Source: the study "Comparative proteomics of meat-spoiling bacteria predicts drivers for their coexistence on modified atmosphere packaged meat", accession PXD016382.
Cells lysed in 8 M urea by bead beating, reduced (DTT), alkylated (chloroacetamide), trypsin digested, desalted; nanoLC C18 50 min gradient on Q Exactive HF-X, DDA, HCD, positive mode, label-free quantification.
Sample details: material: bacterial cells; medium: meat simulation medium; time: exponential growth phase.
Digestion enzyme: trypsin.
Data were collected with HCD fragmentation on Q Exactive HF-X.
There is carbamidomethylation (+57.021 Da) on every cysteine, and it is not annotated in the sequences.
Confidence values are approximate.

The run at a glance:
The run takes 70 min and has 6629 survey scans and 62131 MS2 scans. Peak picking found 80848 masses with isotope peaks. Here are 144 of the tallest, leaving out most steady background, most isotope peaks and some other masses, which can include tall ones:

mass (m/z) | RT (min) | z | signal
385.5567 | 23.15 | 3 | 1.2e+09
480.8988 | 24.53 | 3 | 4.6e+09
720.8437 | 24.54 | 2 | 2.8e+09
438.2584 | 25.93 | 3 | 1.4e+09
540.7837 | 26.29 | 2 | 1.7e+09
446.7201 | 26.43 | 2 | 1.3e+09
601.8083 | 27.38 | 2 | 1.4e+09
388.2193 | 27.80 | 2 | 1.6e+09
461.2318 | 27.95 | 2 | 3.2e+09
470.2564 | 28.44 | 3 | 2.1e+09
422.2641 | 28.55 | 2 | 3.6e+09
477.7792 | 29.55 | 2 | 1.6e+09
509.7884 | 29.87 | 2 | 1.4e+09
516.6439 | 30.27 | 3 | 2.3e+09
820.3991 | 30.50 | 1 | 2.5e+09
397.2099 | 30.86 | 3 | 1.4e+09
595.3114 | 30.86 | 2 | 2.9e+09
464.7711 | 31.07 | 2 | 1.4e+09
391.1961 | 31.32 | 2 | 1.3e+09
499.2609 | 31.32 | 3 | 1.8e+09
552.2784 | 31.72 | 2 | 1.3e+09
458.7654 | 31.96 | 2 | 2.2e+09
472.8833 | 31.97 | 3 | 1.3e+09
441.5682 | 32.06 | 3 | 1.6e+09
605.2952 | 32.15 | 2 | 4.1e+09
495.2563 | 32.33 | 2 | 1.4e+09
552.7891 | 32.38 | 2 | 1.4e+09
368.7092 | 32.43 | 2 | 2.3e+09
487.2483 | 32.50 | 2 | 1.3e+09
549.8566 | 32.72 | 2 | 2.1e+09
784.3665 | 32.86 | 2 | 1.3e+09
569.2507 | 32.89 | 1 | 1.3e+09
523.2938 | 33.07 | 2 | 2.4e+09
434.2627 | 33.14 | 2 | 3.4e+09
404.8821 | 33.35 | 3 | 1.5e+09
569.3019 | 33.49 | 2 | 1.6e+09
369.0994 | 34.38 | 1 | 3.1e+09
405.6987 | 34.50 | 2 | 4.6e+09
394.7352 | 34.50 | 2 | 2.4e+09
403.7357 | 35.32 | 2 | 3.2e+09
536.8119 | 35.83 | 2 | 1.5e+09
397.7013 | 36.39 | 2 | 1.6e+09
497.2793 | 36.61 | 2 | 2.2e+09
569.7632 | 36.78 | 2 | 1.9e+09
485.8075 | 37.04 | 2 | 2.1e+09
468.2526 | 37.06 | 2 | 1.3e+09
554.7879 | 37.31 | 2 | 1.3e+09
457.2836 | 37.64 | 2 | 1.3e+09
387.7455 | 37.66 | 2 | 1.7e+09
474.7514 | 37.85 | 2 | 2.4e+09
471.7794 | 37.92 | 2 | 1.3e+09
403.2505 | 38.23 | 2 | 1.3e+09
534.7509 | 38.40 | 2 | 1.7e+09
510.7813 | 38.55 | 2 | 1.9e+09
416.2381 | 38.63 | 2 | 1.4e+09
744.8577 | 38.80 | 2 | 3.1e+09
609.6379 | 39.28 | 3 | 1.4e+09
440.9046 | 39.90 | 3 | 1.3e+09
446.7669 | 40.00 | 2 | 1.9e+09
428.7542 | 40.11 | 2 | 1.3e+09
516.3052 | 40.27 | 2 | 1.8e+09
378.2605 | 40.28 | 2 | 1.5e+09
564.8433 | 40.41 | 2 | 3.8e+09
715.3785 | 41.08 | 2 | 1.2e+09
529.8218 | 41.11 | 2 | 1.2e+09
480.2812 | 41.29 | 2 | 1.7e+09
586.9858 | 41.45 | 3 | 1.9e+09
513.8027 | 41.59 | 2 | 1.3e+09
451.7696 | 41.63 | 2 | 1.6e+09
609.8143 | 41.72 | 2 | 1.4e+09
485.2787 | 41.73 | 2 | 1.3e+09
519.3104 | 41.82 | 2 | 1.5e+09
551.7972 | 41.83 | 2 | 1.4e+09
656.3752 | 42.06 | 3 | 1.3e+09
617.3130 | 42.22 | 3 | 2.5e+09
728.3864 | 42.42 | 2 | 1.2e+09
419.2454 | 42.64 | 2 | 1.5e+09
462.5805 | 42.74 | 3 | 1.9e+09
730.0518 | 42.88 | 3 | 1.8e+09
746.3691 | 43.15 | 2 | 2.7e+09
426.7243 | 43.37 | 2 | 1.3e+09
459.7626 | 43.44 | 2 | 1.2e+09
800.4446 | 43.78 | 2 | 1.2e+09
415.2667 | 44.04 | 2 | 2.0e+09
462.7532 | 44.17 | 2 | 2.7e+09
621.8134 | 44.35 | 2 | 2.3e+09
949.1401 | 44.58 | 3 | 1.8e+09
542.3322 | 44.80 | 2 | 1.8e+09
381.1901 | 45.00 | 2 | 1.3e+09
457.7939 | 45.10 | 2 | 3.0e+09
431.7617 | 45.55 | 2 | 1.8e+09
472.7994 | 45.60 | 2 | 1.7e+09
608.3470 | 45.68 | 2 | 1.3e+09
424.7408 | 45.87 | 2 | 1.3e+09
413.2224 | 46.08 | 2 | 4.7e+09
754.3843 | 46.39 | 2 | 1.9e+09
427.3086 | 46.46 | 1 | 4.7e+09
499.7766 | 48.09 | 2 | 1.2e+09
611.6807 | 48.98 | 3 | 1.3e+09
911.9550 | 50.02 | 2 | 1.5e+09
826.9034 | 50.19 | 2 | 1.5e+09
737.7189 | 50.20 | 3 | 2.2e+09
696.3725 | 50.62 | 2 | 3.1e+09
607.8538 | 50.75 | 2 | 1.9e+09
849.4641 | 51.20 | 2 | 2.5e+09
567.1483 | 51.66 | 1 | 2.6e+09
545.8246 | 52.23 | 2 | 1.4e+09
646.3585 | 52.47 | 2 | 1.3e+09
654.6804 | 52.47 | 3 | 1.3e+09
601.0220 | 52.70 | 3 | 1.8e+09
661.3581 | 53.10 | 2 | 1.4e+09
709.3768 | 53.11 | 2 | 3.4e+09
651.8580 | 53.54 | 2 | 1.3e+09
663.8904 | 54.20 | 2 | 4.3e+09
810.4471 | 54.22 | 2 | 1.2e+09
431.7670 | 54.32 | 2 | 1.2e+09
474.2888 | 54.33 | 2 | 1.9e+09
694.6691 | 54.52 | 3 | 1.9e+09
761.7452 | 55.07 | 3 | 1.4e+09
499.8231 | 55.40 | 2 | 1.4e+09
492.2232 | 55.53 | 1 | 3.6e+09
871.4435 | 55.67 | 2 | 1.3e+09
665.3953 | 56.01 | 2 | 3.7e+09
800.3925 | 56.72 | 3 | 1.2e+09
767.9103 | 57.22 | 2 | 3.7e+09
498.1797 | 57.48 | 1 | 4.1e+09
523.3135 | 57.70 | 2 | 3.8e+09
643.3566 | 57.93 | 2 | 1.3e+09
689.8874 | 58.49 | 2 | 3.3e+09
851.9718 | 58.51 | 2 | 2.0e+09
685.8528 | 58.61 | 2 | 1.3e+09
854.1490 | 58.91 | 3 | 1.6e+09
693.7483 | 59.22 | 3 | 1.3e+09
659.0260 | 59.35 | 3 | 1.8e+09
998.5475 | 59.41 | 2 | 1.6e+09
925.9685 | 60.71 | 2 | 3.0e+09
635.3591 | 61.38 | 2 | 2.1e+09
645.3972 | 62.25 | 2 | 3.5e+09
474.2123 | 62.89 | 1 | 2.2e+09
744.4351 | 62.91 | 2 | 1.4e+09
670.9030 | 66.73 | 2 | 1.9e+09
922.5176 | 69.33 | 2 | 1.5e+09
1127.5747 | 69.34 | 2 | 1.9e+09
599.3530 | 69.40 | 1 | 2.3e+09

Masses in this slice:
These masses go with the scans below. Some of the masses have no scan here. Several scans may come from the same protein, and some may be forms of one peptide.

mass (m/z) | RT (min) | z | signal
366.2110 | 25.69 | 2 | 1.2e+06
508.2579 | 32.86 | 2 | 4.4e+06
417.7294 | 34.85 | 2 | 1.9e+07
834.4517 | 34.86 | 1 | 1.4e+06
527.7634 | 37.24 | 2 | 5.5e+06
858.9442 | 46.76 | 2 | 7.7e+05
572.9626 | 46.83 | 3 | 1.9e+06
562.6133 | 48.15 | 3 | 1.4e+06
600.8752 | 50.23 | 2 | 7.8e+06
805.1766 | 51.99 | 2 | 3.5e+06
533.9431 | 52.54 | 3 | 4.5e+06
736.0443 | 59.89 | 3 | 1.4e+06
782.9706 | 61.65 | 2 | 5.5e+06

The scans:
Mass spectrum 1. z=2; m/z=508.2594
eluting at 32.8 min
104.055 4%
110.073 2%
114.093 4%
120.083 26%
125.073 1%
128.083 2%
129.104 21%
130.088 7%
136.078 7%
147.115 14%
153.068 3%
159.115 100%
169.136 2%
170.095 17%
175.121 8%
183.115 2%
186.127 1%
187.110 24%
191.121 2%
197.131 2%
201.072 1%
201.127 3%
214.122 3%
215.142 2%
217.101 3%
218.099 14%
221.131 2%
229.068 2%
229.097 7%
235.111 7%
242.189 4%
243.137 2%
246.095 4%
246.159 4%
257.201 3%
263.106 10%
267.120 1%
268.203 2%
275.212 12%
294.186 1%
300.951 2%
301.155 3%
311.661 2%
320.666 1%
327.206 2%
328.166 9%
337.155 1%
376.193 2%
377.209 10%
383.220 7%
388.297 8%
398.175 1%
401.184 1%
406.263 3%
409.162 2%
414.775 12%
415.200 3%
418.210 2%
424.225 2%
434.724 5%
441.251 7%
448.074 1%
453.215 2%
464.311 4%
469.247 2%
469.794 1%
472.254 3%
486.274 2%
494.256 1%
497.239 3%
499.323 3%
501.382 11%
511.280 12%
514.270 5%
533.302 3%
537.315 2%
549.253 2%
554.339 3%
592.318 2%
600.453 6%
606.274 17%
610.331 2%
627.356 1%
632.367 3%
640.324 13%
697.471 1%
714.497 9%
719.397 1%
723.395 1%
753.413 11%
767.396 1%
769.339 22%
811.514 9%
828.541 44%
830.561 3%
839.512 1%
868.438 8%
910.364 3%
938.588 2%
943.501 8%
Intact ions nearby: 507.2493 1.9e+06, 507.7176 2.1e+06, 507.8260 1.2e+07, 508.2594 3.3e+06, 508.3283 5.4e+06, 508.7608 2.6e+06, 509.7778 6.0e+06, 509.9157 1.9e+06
Identified fragments:
| m/z | ion |
|---|---|
| 175.121 | y1 |
| 246.159 | y2 |
| 383.220 | y3 |
| 511.280 | y4 |
| 640.324 | y5 |
| 320.666 | y5 2+ |
| 753.413 | y6 |
| 377.209 | y6 2+ |
| 868.438 | y7 |
| 434.724 | y7 2+ |
| 263.106 | b2 |
| 376.193 | b3 |
| 494.256 | y4-NH3 |
| 311.661 | y5-H2O 2+ |
| 235.111 | a2 |
| 110.073 | immonium H |
| 120.083 | immonium F |
Likeliest peptide: FDLEQHAR (very strong, 99%)
Source protein: Aminotransferase (RAK27_05955, A0AAW9K0Z6)
Likely co-fragmented peptide: NMYGMNER, charge 2, m/z 507.72; its peaks: b2 246.095, b3 409.162, y3 418.210, y4 549.253, y5 606.274, y6 769.339

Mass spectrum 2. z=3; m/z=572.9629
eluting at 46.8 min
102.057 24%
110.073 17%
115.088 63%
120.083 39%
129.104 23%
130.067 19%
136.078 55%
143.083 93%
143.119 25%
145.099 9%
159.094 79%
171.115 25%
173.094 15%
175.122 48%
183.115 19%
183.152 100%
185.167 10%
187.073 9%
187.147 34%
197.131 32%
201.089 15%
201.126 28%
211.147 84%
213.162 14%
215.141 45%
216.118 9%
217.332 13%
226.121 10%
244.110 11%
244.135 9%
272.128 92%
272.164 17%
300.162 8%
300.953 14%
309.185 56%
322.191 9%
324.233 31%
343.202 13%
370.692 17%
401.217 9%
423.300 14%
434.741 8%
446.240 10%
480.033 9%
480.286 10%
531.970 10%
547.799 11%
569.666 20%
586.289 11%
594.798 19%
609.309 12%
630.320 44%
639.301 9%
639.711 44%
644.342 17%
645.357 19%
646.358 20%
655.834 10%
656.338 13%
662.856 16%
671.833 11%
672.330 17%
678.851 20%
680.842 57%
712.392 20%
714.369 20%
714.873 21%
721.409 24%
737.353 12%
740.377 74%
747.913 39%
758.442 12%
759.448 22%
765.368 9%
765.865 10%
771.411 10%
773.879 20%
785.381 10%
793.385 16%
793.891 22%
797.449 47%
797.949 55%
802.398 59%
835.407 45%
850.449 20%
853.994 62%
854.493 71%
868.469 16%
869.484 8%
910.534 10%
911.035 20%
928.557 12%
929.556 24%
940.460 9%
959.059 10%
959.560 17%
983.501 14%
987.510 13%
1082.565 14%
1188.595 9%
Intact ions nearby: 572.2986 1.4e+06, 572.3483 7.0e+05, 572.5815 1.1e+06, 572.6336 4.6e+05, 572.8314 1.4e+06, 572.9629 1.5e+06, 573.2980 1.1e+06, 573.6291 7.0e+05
Identified fragments:
| m/z | ion |
|---|---|
| 175.122 | y1 |
| 322.191 | y2 |
| 721.409 | y6 |
| 850.449 | y7 |
| 987.510 | y8 |
| 1188.595 | y10 |
| 594.798 | y10 2+ |
| 630.320 | y11 2+ |
| 680.842 | y12 2+ |
| 773.879 | y13 2+ |
| 802.398 | y14 2+ |
| 171.115 | b2 |
| 586.289 | y10-NH3 2+ |
| 671.833 | y12-H2O 2+ |
| 672.330 | y12-NH3 2+ |
| 765.368 | y13-NH3 2+ |
| 793.385 | y14-H2O 2+ |
| 793.891 | y14-NH3 2+ |
| 143.119 | a2 |
| 102.057 | immonium E |
| 110.073 | immonium H |
| 120.083 | immonium F |
| 159.094 | immonium W |
| 765.865 | y13-NH3 2+ isotope |
Likeliest peptide: IGWTASNHETANLFR (very strong, 99%)
Source protein: Aminotransferase (RAK27_05955, A0AAW9K0Z6)
Likely co-fragmented peptide: AAEVPIIVAVNKVDKPGANPER, charge 4, m/z 572.58; its peaks: b2 143.083, b3 272.128, y3 401.217, y7 740.377, y8 868.469, y9 983.501, y10 1082.565

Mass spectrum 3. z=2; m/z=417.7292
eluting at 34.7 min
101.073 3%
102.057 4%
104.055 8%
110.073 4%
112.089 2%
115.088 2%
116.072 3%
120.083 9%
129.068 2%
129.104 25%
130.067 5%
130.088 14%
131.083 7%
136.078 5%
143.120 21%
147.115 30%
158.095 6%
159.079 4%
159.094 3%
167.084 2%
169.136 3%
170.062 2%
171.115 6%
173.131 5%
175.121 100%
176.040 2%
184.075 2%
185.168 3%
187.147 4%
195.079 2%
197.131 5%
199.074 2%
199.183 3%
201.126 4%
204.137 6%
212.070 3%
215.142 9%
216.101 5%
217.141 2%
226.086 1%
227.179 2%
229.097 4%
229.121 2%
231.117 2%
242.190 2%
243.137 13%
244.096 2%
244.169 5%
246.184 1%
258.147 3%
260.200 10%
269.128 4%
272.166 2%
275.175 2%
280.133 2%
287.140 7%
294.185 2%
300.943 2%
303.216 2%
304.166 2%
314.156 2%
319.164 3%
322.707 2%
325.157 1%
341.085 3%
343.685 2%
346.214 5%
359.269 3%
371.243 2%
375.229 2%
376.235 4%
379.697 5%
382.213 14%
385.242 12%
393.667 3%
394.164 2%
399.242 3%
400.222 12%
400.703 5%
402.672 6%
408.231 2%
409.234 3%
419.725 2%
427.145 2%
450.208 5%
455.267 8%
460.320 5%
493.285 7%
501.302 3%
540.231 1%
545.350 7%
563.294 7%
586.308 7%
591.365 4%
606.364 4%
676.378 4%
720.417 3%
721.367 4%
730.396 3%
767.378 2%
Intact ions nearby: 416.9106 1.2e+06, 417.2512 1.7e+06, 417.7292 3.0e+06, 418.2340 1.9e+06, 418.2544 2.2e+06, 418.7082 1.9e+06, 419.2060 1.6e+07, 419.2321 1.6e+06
Identified fragments:
| m/z | ion |
|---|---|
| 147.115 | y1 |
| 275.175 | y2 |
| 346.214 | y3 |
| 493.285 | y4 |
| 606.364 | y5 |
| 720.417 | y6 |
| 229.097 | b2 |
| 129.104 | y1-H2O |
| 130.088 | y1-NH3 |
| 258.147 | y2-NH3 |
| 212.070 | b2-NH3 |
| 325.157 | b3-NH3 |
| 101.073 | immonium Q |
| 120.083 | immonium F |
Likeliest peptide: NNLFAQK (strong, 90%) or NEMTVIK (very weak, 5%)
More than one peptide fits the precursor and some of the fragments.
Source protein: Peptidoglycan DD-metalloendopeptidase family protein (RAK27_07000, A0AAW9JS16)

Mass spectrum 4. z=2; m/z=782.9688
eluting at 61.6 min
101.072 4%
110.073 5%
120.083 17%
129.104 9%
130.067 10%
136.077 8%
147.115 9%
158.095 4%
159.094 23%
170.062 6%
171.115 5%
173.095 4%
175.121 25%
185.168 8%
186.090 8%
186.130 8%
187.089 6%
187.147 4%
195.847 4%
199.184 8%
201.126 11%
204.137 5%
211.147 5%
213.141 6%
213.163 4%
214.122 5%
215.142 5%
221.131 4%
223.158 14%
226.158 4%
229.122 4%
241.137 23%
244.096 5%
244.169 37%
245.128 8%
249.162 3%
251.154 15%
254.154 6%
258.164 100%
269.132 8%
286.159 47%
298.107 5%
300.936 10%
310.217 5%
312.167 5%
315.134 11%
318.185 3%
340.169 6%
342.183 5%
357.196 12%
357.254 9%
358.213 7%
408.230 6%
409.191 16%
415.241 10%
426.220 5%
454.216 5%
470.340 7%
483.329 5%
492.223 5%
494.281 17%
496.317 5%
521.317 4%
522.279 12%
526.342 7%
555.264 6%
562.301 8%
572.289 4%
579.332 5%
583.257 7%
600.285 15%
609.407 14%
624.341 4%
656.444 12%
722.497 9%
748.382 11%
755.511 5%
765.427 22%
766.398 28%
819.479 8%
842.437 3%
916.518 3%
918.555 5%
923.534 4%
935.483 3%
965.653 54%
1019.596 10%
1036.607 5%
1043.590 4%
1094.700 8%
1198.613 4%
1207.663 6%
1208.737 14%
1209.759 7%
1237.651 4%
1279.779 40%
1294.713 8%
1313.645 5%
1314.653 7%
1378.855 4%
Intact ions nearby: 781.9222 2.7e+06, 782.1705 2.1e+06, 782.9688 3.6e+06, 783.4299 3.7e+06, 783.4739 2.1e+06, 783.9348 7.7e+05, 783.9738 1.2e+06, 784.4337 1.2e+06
Identified fragments:
| m/z | ion |
|---|---|
| 147.115 | y1 |
| 244.169 | y2 |
| 357.254 | y3 |
| 470.340 | y4 |
| 656.444 | y6 |
| 755.511 | y7 |
| 965.653 | y9 |
| 483.329 | y9 2+ |
| 1094.700 | y10 |
| 1208.737 | y11 |
| 1279.779 | y12 |
| 1378.855 | y13 |
| 286.159 | b2 |
| 357.196 | b3 |
| 600.285 | b5 |
| 129.104 | y1-H2O |
| 226.158 | y2-H2O |
| 454.216 | b4-NH3 |
| 583.257 | b5-NH3 |
| 258.164 | a2 |
| 572.289 | a5 |
| 310.217 | internal-PLV |
| 315.134 | internal-ANE |
| 496.317 | internal-PLVSV |
| 609.407 | internal-PLVSVI |
| 159.094 | immonium W |
Likeliest peptide: WVANEPLVSVILPK (very strong, 99%)
Source protein: Aminotransferase (RAK27_05955, A0AAW9K0Z6)

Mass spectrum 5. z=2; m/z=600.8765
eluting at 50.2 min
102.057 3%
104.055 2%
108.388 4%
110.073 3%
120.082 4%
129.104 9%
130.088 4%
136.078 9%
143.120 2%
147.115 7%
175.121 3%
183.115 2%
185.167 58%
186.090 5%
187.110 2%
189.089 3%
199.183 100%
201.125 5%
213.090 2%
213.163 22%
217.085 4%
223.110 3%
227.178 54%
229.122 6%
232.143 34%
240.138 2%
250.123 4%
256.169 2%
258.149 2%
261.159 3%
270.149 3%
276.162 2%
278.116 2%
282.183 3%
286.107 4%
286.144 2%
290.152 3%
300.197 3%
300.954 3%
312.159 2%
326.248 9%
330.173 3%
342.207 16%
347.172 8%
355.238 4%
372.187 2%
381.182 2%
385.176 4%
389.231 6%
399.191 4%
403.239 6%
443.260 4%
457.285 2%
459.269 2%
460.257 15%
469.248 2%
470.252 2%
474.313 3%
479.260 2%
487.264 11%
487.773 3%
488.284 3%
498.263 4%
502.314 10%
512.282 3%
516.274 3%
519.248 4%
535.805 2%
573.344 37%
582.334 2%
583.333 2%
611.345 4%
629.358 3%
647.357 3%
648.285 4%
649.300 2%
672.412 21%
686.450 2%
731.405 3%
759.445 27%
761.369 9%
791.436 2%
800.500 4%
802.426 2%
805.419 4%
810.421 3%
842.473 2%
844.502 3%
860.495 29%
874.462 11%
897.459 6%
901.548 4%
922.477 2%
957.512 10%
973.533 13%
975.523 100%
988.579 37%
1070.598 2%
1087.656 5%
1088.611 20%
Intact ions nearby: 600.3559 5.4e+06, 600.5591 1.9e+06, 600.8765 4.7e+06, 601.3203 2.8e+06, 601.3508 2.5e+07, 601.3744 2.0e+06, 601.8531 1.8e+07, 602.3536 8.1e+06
Identified fragments:
| m/z | ion |
|---|---|
| 147.115 | y1 |
| 276.162 | y2 |
| 686.450 | y6 |
| 800.500 | y7 |
| 901.548 | y8 |
| 988.579 | y9 |
| 1087.656 | y10 |
| 213.163 | b2 |
| 300.197 | b3 |
| 129.104 | y1-H2O |
| 130.088 | y1-NH3 |
| 258.149 | y2-H2O |
| 282.183 | b3-H2O |
| 498.263 | b5-NH3 |
| 611.345 | b6-NH3 |
| 185.167 | a2 |
| 102.057 | immonium E |
Likeliest peptide: IVSTNLAILEK (strong, 85%)
Source protein: Aminotransferase (RAK27_05955, A0AAW9K0Z6)
Likely co-fragmented peptide: FKESLAEVSYNTWVK, charge 3, m/z 600.98; its peaks: y5 647.357, b7 805.419, y6 810.421, y7 897.459

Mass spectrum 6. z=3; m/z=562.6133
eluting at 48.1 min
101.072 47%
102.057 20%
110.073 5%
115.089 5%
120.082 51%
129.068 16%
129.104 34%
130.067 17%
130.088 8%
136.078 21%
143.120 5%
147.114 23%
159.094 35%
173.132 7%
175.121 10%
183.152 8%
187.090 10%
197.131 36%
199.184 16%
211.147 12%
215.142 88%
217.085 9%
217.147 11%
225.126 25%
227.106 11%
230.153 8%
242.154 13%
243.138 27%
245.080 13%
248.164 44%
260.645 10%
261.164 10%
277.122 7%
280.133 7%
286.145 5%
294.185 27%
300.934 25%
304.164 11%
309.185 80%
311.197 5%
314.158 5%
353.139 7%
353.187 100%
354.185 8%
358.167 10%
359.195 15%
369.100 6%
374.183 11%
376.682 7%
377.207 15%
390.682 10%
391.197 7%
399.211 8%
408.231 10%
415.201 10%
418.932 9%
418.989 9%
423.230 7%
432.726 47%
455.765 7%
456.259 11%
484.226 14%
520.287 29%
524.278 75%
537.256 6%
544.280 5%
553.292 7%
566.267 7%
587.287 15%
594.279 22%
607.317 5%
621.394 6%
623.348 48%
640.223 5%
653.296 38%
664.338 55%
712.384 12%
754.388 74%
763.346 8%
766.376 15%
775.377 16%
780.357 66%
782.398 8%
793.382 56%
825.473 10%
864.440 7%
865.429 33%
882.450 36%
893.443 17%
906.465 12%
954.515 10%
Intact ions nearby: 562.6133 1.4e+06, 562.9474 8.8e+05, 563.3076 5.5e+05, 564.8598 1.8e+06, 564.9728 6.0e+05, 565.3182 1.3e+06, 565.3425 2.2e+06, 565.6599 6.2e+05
Identified fragments:
| m/z | ion |
|---|---|
| 147.114 | y1 |
| 294.185 | y2 |
| 423.230 | y3 |
| 520.287 | y4 |
| 260.645 | y4 2+ |
| 607.317 | y5 |
| 304.164 | y5 2+ |
| 664.338 | y6 |
| 793.382 | y7 |
| 906.465 | y8 |
| 537.256 | b4 |
| 594.279 | b5 |
| 780.357 | b6 |
| 390.682 | b6 2+ |
| 893.443 | b7 |
| 129.104 | y1-H2O |
| 130.088 | y1-NH3 |
| 775.377 | y7-H2O |
| 102.057 | immonium E |
| 120.082 | immonium F |
| 136.078 | immonium Y |
| 159.094 | immonium W |
Likeliest peptide: KMNYGWIEGSPEFK (very strong, 99%)
Source protein: Aminotransferase (RAK27_05955, A0AAW9K0Z6)
Likely co-fragmented peptide: ELQMVFETK, charge 2, m/z 562.79; its peaks: b2 243.138, y2 248.164, y3 377.207, y4 524.278, y5 623.348, y6 754.388, y7 882.450

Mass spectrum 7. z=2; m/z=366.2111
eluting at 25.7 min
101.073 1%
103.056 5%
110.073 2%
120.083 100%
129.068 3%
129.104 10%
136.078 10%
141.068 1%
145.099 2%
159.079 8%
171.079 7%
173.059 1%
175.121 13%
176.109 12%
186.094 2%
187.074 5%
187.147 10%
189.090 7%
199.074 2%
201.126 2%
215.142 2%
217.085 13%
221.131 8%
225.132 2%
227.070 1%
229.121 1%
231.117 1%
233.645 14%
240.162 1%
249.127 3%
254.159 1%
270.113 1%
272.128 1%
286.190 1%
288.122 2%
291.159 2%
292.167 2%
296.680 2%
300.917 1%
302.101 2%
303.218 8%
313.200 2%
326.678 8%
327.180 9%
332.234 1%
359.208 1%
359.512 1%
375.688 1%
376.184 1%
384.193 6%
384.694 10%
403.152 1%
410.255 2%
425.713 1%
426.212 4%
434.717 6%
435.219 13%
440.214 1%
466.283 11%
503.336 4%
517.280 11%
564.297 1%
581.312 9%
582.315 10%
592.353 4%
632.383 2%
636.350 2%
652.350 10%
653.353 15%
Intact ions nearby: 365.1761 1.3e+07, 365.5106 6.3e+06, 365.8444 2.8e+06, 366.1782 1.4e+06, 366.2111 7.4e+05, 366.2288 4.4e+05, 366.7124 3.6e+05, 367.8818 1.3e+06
Identified fragments:
| m/z | ion |
|---|---|
| 175.121 | y1 |
| 359.208 | y3 |
| 517.280 | y5 |
| 215.142 | b2 |
| 187.147 | a2 |
Likeliest peptide: TLSAPSR (moderate, 65%)
Source protein: DUF4352 domain-containing protein (RAK27_05090, A0AAW9K3S2), if the peptide is right

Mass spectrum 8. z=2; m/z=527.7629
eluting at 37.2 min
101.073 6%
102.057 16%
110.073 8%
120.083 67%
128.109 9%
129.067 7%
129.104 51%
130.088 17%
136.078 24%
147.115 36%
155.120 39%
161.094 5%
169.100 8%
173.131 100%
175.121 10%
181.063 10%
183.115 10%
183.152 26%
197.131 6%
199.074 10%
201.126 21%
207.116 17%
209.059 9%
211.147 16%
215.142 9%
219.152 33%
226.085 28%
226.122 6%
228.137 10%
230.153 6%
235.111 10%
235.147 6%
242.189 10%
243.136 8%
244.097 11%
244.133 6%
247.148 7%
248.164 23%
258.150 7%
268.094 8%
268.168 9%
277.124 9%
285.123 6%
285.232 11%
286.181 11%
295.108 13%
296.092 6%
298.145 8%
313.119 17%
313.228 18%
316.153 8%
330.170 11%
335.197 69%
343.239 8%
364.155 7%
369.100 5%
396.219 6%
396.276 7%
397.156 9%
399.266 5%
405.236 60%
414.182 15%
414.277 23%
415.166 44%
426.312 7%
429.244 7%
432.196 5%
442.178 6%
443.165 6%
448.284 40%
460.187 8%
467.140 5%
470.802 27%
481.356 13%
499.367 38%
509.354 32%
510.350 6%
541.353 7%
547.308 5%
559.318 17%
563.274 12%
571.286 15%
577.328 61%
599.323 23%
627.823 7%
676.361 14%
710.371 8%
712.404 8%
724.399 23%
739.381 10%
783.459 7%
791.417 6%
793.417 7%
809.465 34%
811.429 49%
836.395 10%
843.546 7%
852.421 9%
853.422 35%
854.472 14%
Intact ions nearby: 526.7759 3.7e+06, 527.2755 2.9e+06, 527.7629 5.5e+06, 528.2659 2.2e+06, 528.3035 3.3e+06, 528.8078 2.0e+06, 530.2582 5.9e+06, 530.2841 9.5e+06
Identified fragments:
| m/z | ion |
|---|---|
| 147.115 | y1 |
| 248.164 | y2 |
| 335.197 | y3 |
| 448.284 | y4 |
| 577.328 | y5 |
| 724.399 | y6 |
| 811.429 | y7 |
| 244.097 | b2 |
| 129.104 | y1-H2O |
| 130.088 | y1-NH3 |
| 230.153 | y2-H2O |
| 559.318 | y5-H2O |
| 793.417 | y7-H2O |
| 226.085 | b2-H2O |
| 313.119 | b3-H2O |
| 460.187 | b4-H2O |
| 102.057 | a1 |
| 330.170 | internal-EIS |
| 364.155 | internal-SFE |
| 120.083 | immonium F |
Likeliest peptide: ENSFEISTK (very strong, 99%)
Source protein: DUF4352 domain-containing protein (RAK27_05090, A0AAW9K3S2)

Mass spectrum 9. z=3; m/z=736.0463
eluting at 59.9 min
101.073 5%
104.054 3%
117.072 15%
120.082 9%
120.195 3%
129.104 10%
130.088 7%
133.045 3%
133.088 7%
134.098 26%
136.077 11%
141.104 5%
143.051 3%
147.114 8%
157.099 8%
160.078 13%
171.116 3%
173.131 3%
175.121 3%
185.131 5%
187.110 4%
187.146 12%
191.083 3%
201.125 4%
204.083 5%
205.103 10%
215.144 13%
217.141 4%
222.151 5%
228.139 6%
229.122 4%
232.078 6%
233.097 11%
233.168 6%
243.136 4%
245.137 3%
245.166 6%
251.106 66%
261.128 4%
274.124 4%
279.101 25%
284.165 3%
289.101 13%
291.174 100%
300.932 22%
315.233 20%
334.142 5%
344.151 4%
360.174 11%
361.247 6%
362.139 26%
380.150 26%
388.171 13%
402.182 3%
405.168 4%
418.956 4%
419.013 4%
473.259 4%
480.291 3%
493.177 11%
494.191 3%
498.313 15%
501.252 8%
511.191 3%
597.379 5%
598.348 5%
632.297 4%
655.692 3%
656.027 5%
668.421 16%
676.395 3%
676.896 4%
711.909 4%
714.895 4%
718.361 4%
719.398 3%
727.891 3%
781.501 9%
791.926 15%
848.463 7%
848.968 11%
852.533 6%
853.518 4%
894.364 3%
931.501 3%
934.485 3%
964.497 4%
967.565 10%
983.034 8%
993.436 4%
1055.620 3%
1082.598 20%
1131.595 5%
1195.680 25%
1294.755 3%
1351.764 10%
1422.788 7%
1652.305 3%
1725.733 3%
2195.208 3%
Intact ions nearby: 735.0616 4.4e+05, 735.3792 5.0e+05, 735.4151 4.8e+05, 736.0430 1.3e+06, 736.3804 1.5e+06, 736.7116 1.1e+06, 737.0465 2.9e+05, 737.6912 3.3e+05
Identified fragments:
| m/z | ion |
|---|---|
| 147.114 | y1 |
| 361.247 | y3 |
| 498.313 | y4 |
| 597.379 | y5 |
| 668.421 | y6 |
| 781.501 | y7 |
| 852.533 | y8 |
| 967.565 | y9 |
| 1082.598 | y10 |
| 1195.680 | y11 |
| 598.348 | y11 2+ |
| 1294.755 | y12 |
| 1351.764 | y13 |
| 676.395 | y13 2+ |
| 1422.788 | y14 |
| 711.909 | y14 2+ |
| 791.926 | y15 2+ |
| 848.463 | y16 2+ |
| 964.497 | y18 2+ |
| 279.101 | b2 |
| 380.150 | b3 |
| 511.191 | b4 |
| 129.104 | y1-H2O |
| 130.088 | y1-NH3 |
| 480.291 | y4-H2O |
| 362.139 | b3-H2O |
| 493.177 | b4-H2O |
| 894.364 | b8-H2O |
| 993.436 | b9-H2O |
| 251.106 | a2 |
| 157.099 | internal-GV |
| 171.116 | internal-AV |
| 185.131 | internal-AL |
| 187.146 | internal-TL-CO |
| 201.125 | internal-ID-CO |
| 204.083 | internal-CA-CO |
| 205.103 | internal-TM-CO |
| 215.144 | internal-TL |
| 229.122 | internal-ID |
| 232.078 | internal-CA |
| 233.097 | internal-TM |
| 274.124 | internal-IC |
| 289.101 | internal-CAG |
| 344.151 | internal-IDD |
| 388.171 | internal-CAGV |
| 402.182 | internal-ICAG |
| 405.168 | internal-MIC |
| 104.054 | immonium M |
| 133.045 | immonium C(cam) |
| 136.077 | immonium Y |
| 676.896 | y13 2+ isotope |
| 848.968 | y16 2+ isotope |
Likeliest peptide: DYTMICAGVIDDALAVHTLK (very strong, 99%)
Source protein: Aminotransferase (RAK27_05955, A0AAW9K0Z6)

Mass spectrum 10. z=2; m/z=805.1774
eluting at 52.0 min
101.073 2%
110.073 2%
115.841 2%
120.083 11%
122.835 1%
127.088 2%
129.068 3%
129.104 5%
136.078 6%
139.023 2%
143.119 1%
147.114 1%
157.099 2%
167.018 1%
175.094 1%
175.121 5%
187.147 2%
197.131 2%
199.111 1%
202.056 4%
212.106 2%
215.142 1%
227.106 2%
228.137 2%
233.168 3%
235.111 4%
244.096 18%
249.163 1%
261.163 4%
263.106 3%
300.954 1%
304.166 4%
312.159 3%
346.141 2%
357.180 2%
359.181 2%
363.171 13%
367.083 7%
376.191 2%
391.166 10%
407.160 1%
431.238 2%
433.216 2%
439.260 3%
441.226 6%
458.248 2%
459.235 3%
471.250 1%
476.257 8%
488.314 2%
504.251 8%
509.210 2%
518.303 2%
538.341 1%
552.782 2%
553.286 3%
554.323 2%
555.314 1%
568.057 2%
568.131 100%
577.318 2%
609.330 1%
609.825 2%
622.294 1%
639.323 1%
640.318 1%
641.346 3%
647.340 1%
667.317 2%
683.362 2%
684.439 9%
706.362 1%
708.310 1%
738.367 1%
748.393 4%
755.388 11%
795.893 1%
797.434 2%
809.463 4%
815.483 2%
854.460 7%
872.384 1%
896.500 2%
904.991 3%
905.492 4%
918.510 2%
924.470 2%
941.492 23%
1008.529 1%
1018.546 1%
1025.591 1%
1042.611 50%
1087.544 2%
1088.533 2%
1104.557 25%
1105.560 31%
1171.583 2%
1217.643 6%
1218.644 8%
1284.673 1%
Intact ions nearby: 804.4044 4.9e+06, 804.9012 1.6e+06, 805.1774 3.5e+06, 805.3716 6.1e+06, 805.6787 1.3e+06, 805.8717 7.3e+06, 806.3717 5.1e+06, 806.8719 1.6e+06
Identified fragments: nothing assigned
Likeliest peptide: no peptide assigned

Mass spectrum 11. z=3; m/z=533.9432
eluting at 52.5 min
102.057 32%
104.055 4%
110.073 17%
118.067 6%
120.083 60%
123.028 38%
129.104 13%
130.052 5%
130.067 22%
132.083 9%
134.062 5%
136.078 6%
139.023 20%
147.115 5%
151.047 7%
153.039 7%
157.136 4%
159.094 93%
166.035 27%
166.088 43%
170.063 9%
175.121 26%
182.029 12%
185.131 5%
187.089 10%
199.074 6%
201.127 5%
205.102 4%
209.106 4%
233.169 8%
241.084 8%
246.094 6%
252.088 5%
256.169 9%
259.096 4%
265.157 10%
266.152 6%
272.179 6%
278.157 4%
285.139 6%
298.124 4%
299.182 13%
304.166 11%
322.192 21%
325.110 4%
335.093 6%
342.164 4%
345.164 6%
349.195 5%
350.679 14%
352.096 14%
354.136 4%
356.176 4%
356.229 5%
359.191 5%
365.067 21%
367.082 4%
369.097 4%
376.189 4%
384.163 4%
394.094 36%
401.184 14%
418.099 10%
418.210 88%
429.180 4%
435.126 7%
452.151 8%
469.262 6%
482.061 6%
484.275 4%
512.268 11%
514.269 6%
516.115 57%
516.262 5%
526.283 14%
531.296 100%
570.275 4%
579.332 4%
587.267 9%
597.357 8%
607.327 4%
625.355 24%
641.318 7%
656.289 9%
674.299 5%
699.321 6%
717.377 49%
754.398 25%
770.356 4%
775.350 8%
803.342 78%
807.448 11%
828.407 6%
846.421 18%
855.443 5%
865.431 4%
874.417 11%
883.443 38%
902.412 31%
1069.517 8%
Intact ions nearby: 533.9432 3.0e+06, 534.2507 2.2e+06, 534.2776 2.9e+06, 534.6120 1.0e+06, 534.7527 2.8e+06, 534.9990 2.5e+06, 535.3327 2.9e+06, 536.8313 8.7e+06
Identified fragments:
| m/z | ion |
|---|---|
| 175.121 | y1 |
| 304.166 | y2 |
| 418.210 | y3 |
| 531.296 | y4 |
| 266.152 | y4 2+ |
| 717.377 | y5 |
| 359.191 | y5 2+ |
| 846.421 | y6 |
| 185.131 | b2 |
| 322.192 | b3 |
| 469.262 | b4 |
| 526.283 | b5 |
| 625.355 | b6 |
| 754.398 | b7 |
| 883.443 | b8 |
| 1069.517 | b9 |
| 401.184 | y3-NH3 |
| 514.269 | y4-NH3 |
| 350.679 | y5-NH3 2+ |
| 828.407 | y6-H2O |
| 865.431 | b8-H2O |
| 157.136 | a2 |
| 597.357 | a6 |
| 855.443 | a8 |
| 209.106 | internal-AH |
| 241.084 | internal-EE-H2O |
| 259.096 | internal-EE |
| 285.139 | internal-HF |
| 356.176 | internal-AHF |
| 102.057 | immonium E |
| 110.073 | immonium H |
| 120.083 | immonium F |
| 159.094 | immonium W |
Likeliest peptide: IAHFGVEEWLNER (very strong, 99%)
Source protein: Aminotransferase (RAK27_05955, A0AAW9K0Z6)
Likely co-fragmented peptide: RDEWSEVF, charge 2, m/z 534.25; its peaks: y1 166.088, y2 265.157, b4 587.267, b5 674.299, b6 803.342, b7 902.412

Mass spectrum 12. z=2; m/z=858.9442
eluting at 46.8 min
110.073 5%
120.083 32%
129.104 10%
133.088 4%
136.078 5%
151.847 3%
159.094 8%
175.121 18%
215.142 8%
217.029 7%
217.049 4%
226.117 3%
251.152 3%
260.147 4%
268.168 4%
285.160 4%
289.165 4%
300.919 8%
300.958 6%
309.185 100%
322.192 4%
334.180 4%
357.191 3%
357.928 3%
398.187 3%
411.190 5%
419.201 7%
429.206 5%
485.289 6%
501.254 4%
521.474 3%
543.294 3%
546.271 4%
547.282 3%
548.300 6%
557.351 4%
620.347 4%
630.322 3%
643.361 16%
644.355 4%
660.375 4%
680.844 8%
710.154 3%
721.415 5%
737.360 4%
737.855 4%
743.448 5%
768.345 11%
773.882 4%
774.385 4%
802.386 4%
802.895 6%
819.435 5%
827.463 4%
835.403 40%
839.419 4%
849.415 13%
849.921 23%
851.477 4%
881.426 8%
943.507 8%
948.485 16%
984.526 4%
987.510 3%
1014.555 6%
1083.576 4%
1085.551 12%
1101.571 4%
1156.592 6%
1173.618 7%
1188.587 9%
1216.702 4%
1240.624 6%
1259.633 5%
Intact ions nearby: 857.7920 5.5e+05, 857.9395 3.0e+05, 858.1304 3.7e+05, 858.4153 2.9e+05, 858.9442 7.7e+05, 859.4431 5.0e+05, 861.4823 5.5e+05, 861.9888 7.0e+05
Same neutral mass as scan 2, at another charge and at about the same time. Recurring here: that scan's y2, y6, y8, y10, y11 2+, y12 2+, y13 2+ and y14 2+.
Identified fragments:
| m/z | ion |
|---|---|
| 175.121 | y1 |
| 322.192 | y2 |
| 620.347 | y5 |
| 721.415 | y6 |
| 987.510 | y8 |
| 1101.571 | y9 |
| 1188.587 | y10 |
| 1259.633 | y11 |
| 630.322 | y11 2+ |
| 680.844 | y12 2+ |
| 773.882 | y13 2+ |
| 802.386 | y14 2+ |
| 357.191 | b3 |
| 849.415 | b8-H2O |
| 849.921 | parent-H2O 2+ |
| 110.073 | immonium H |
| 120.083 | immonium F |
| 159.094 | immonium W |
| 774.385 | y13 2+ isotope |
| 802.895 | y14 2+ isotope |
Likeliest peptide: IGWTASNHETANLFR (strong, 90%)
Source protein: Aminotransferase (RAK27_05955, A0AAW9K0Z6)
Likely co-fragmented peptide: EIADMAHLPEYAAER, charge 2, m/z 858.41; its peaks: b4 429.206, b7 768.345, y7 835.403, b8 881.426, y8 948.485, y9 1085.551, y10 1156.592

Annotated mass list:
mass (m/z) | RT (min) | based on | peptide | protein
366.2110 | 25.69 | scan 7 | TLSAPSR (uncertain) | DUF4352 domain-containing protein (A0AAW9K3S2), if the peptide is right
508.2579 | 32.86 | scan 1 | FDLEQHAR | Aminotransferase (A0AAW9K0Z6)
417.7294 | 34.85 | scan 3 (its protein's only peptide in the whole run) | NNLFAQK | Peptidoglycan DD-metalloendopeptidase family protein (A0AAW9JS16) (rests on one peptide)
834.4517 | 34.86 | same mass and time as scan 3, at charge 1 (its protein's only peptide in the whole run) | NNLFAQK | Peptidoglycan DD-metalloendopeptidase family protein (A0AAW9JS16) (rests on one peptide)
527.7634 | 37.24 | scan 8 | ENSFEISTK | DUF4352 domain-containing protein (A0AAW9K3S2)
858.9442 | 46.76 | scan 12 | IGWTASNHETANLFR | Aminotransferase (A0AAW9K0Z6)
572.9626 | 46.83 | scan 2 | IGWTASNHETANLFR | Aminotransferase (A0AAW9K0Z6)
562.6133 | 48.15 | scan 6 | KMNYGWIEGSPEFK | Aminotransferase (A0AAW9K0Z6)
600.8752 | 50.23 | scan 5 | IVSTNLAILEK | Aminotransferase (A0AAW9K0Z6)
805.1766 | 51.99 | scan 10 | not assigned | -
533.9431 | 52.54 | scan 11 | IAHFGVEEWLNER | Aminotransferase (A0AAW9K0Z6)
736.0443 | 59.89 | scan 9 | DYTMICAGVIDDALAVHTLK | Aminotransferase (A0AAW9K0Z6)
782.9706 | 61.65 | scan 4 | WVANEPLVSVILPK | Aminotransferase (A0AAW9K0Z6)

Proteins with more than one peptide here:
- Scans 1, 2, 4, 5, 6, 9, 11 and 12: 7 peptides of Aminotransferase (RAK27_05955, A0AAW9K0Z6). These scans cover residues 3-15, 55-68, 231-245, 249-268, 280-304 and 340-347 of its 374 residues.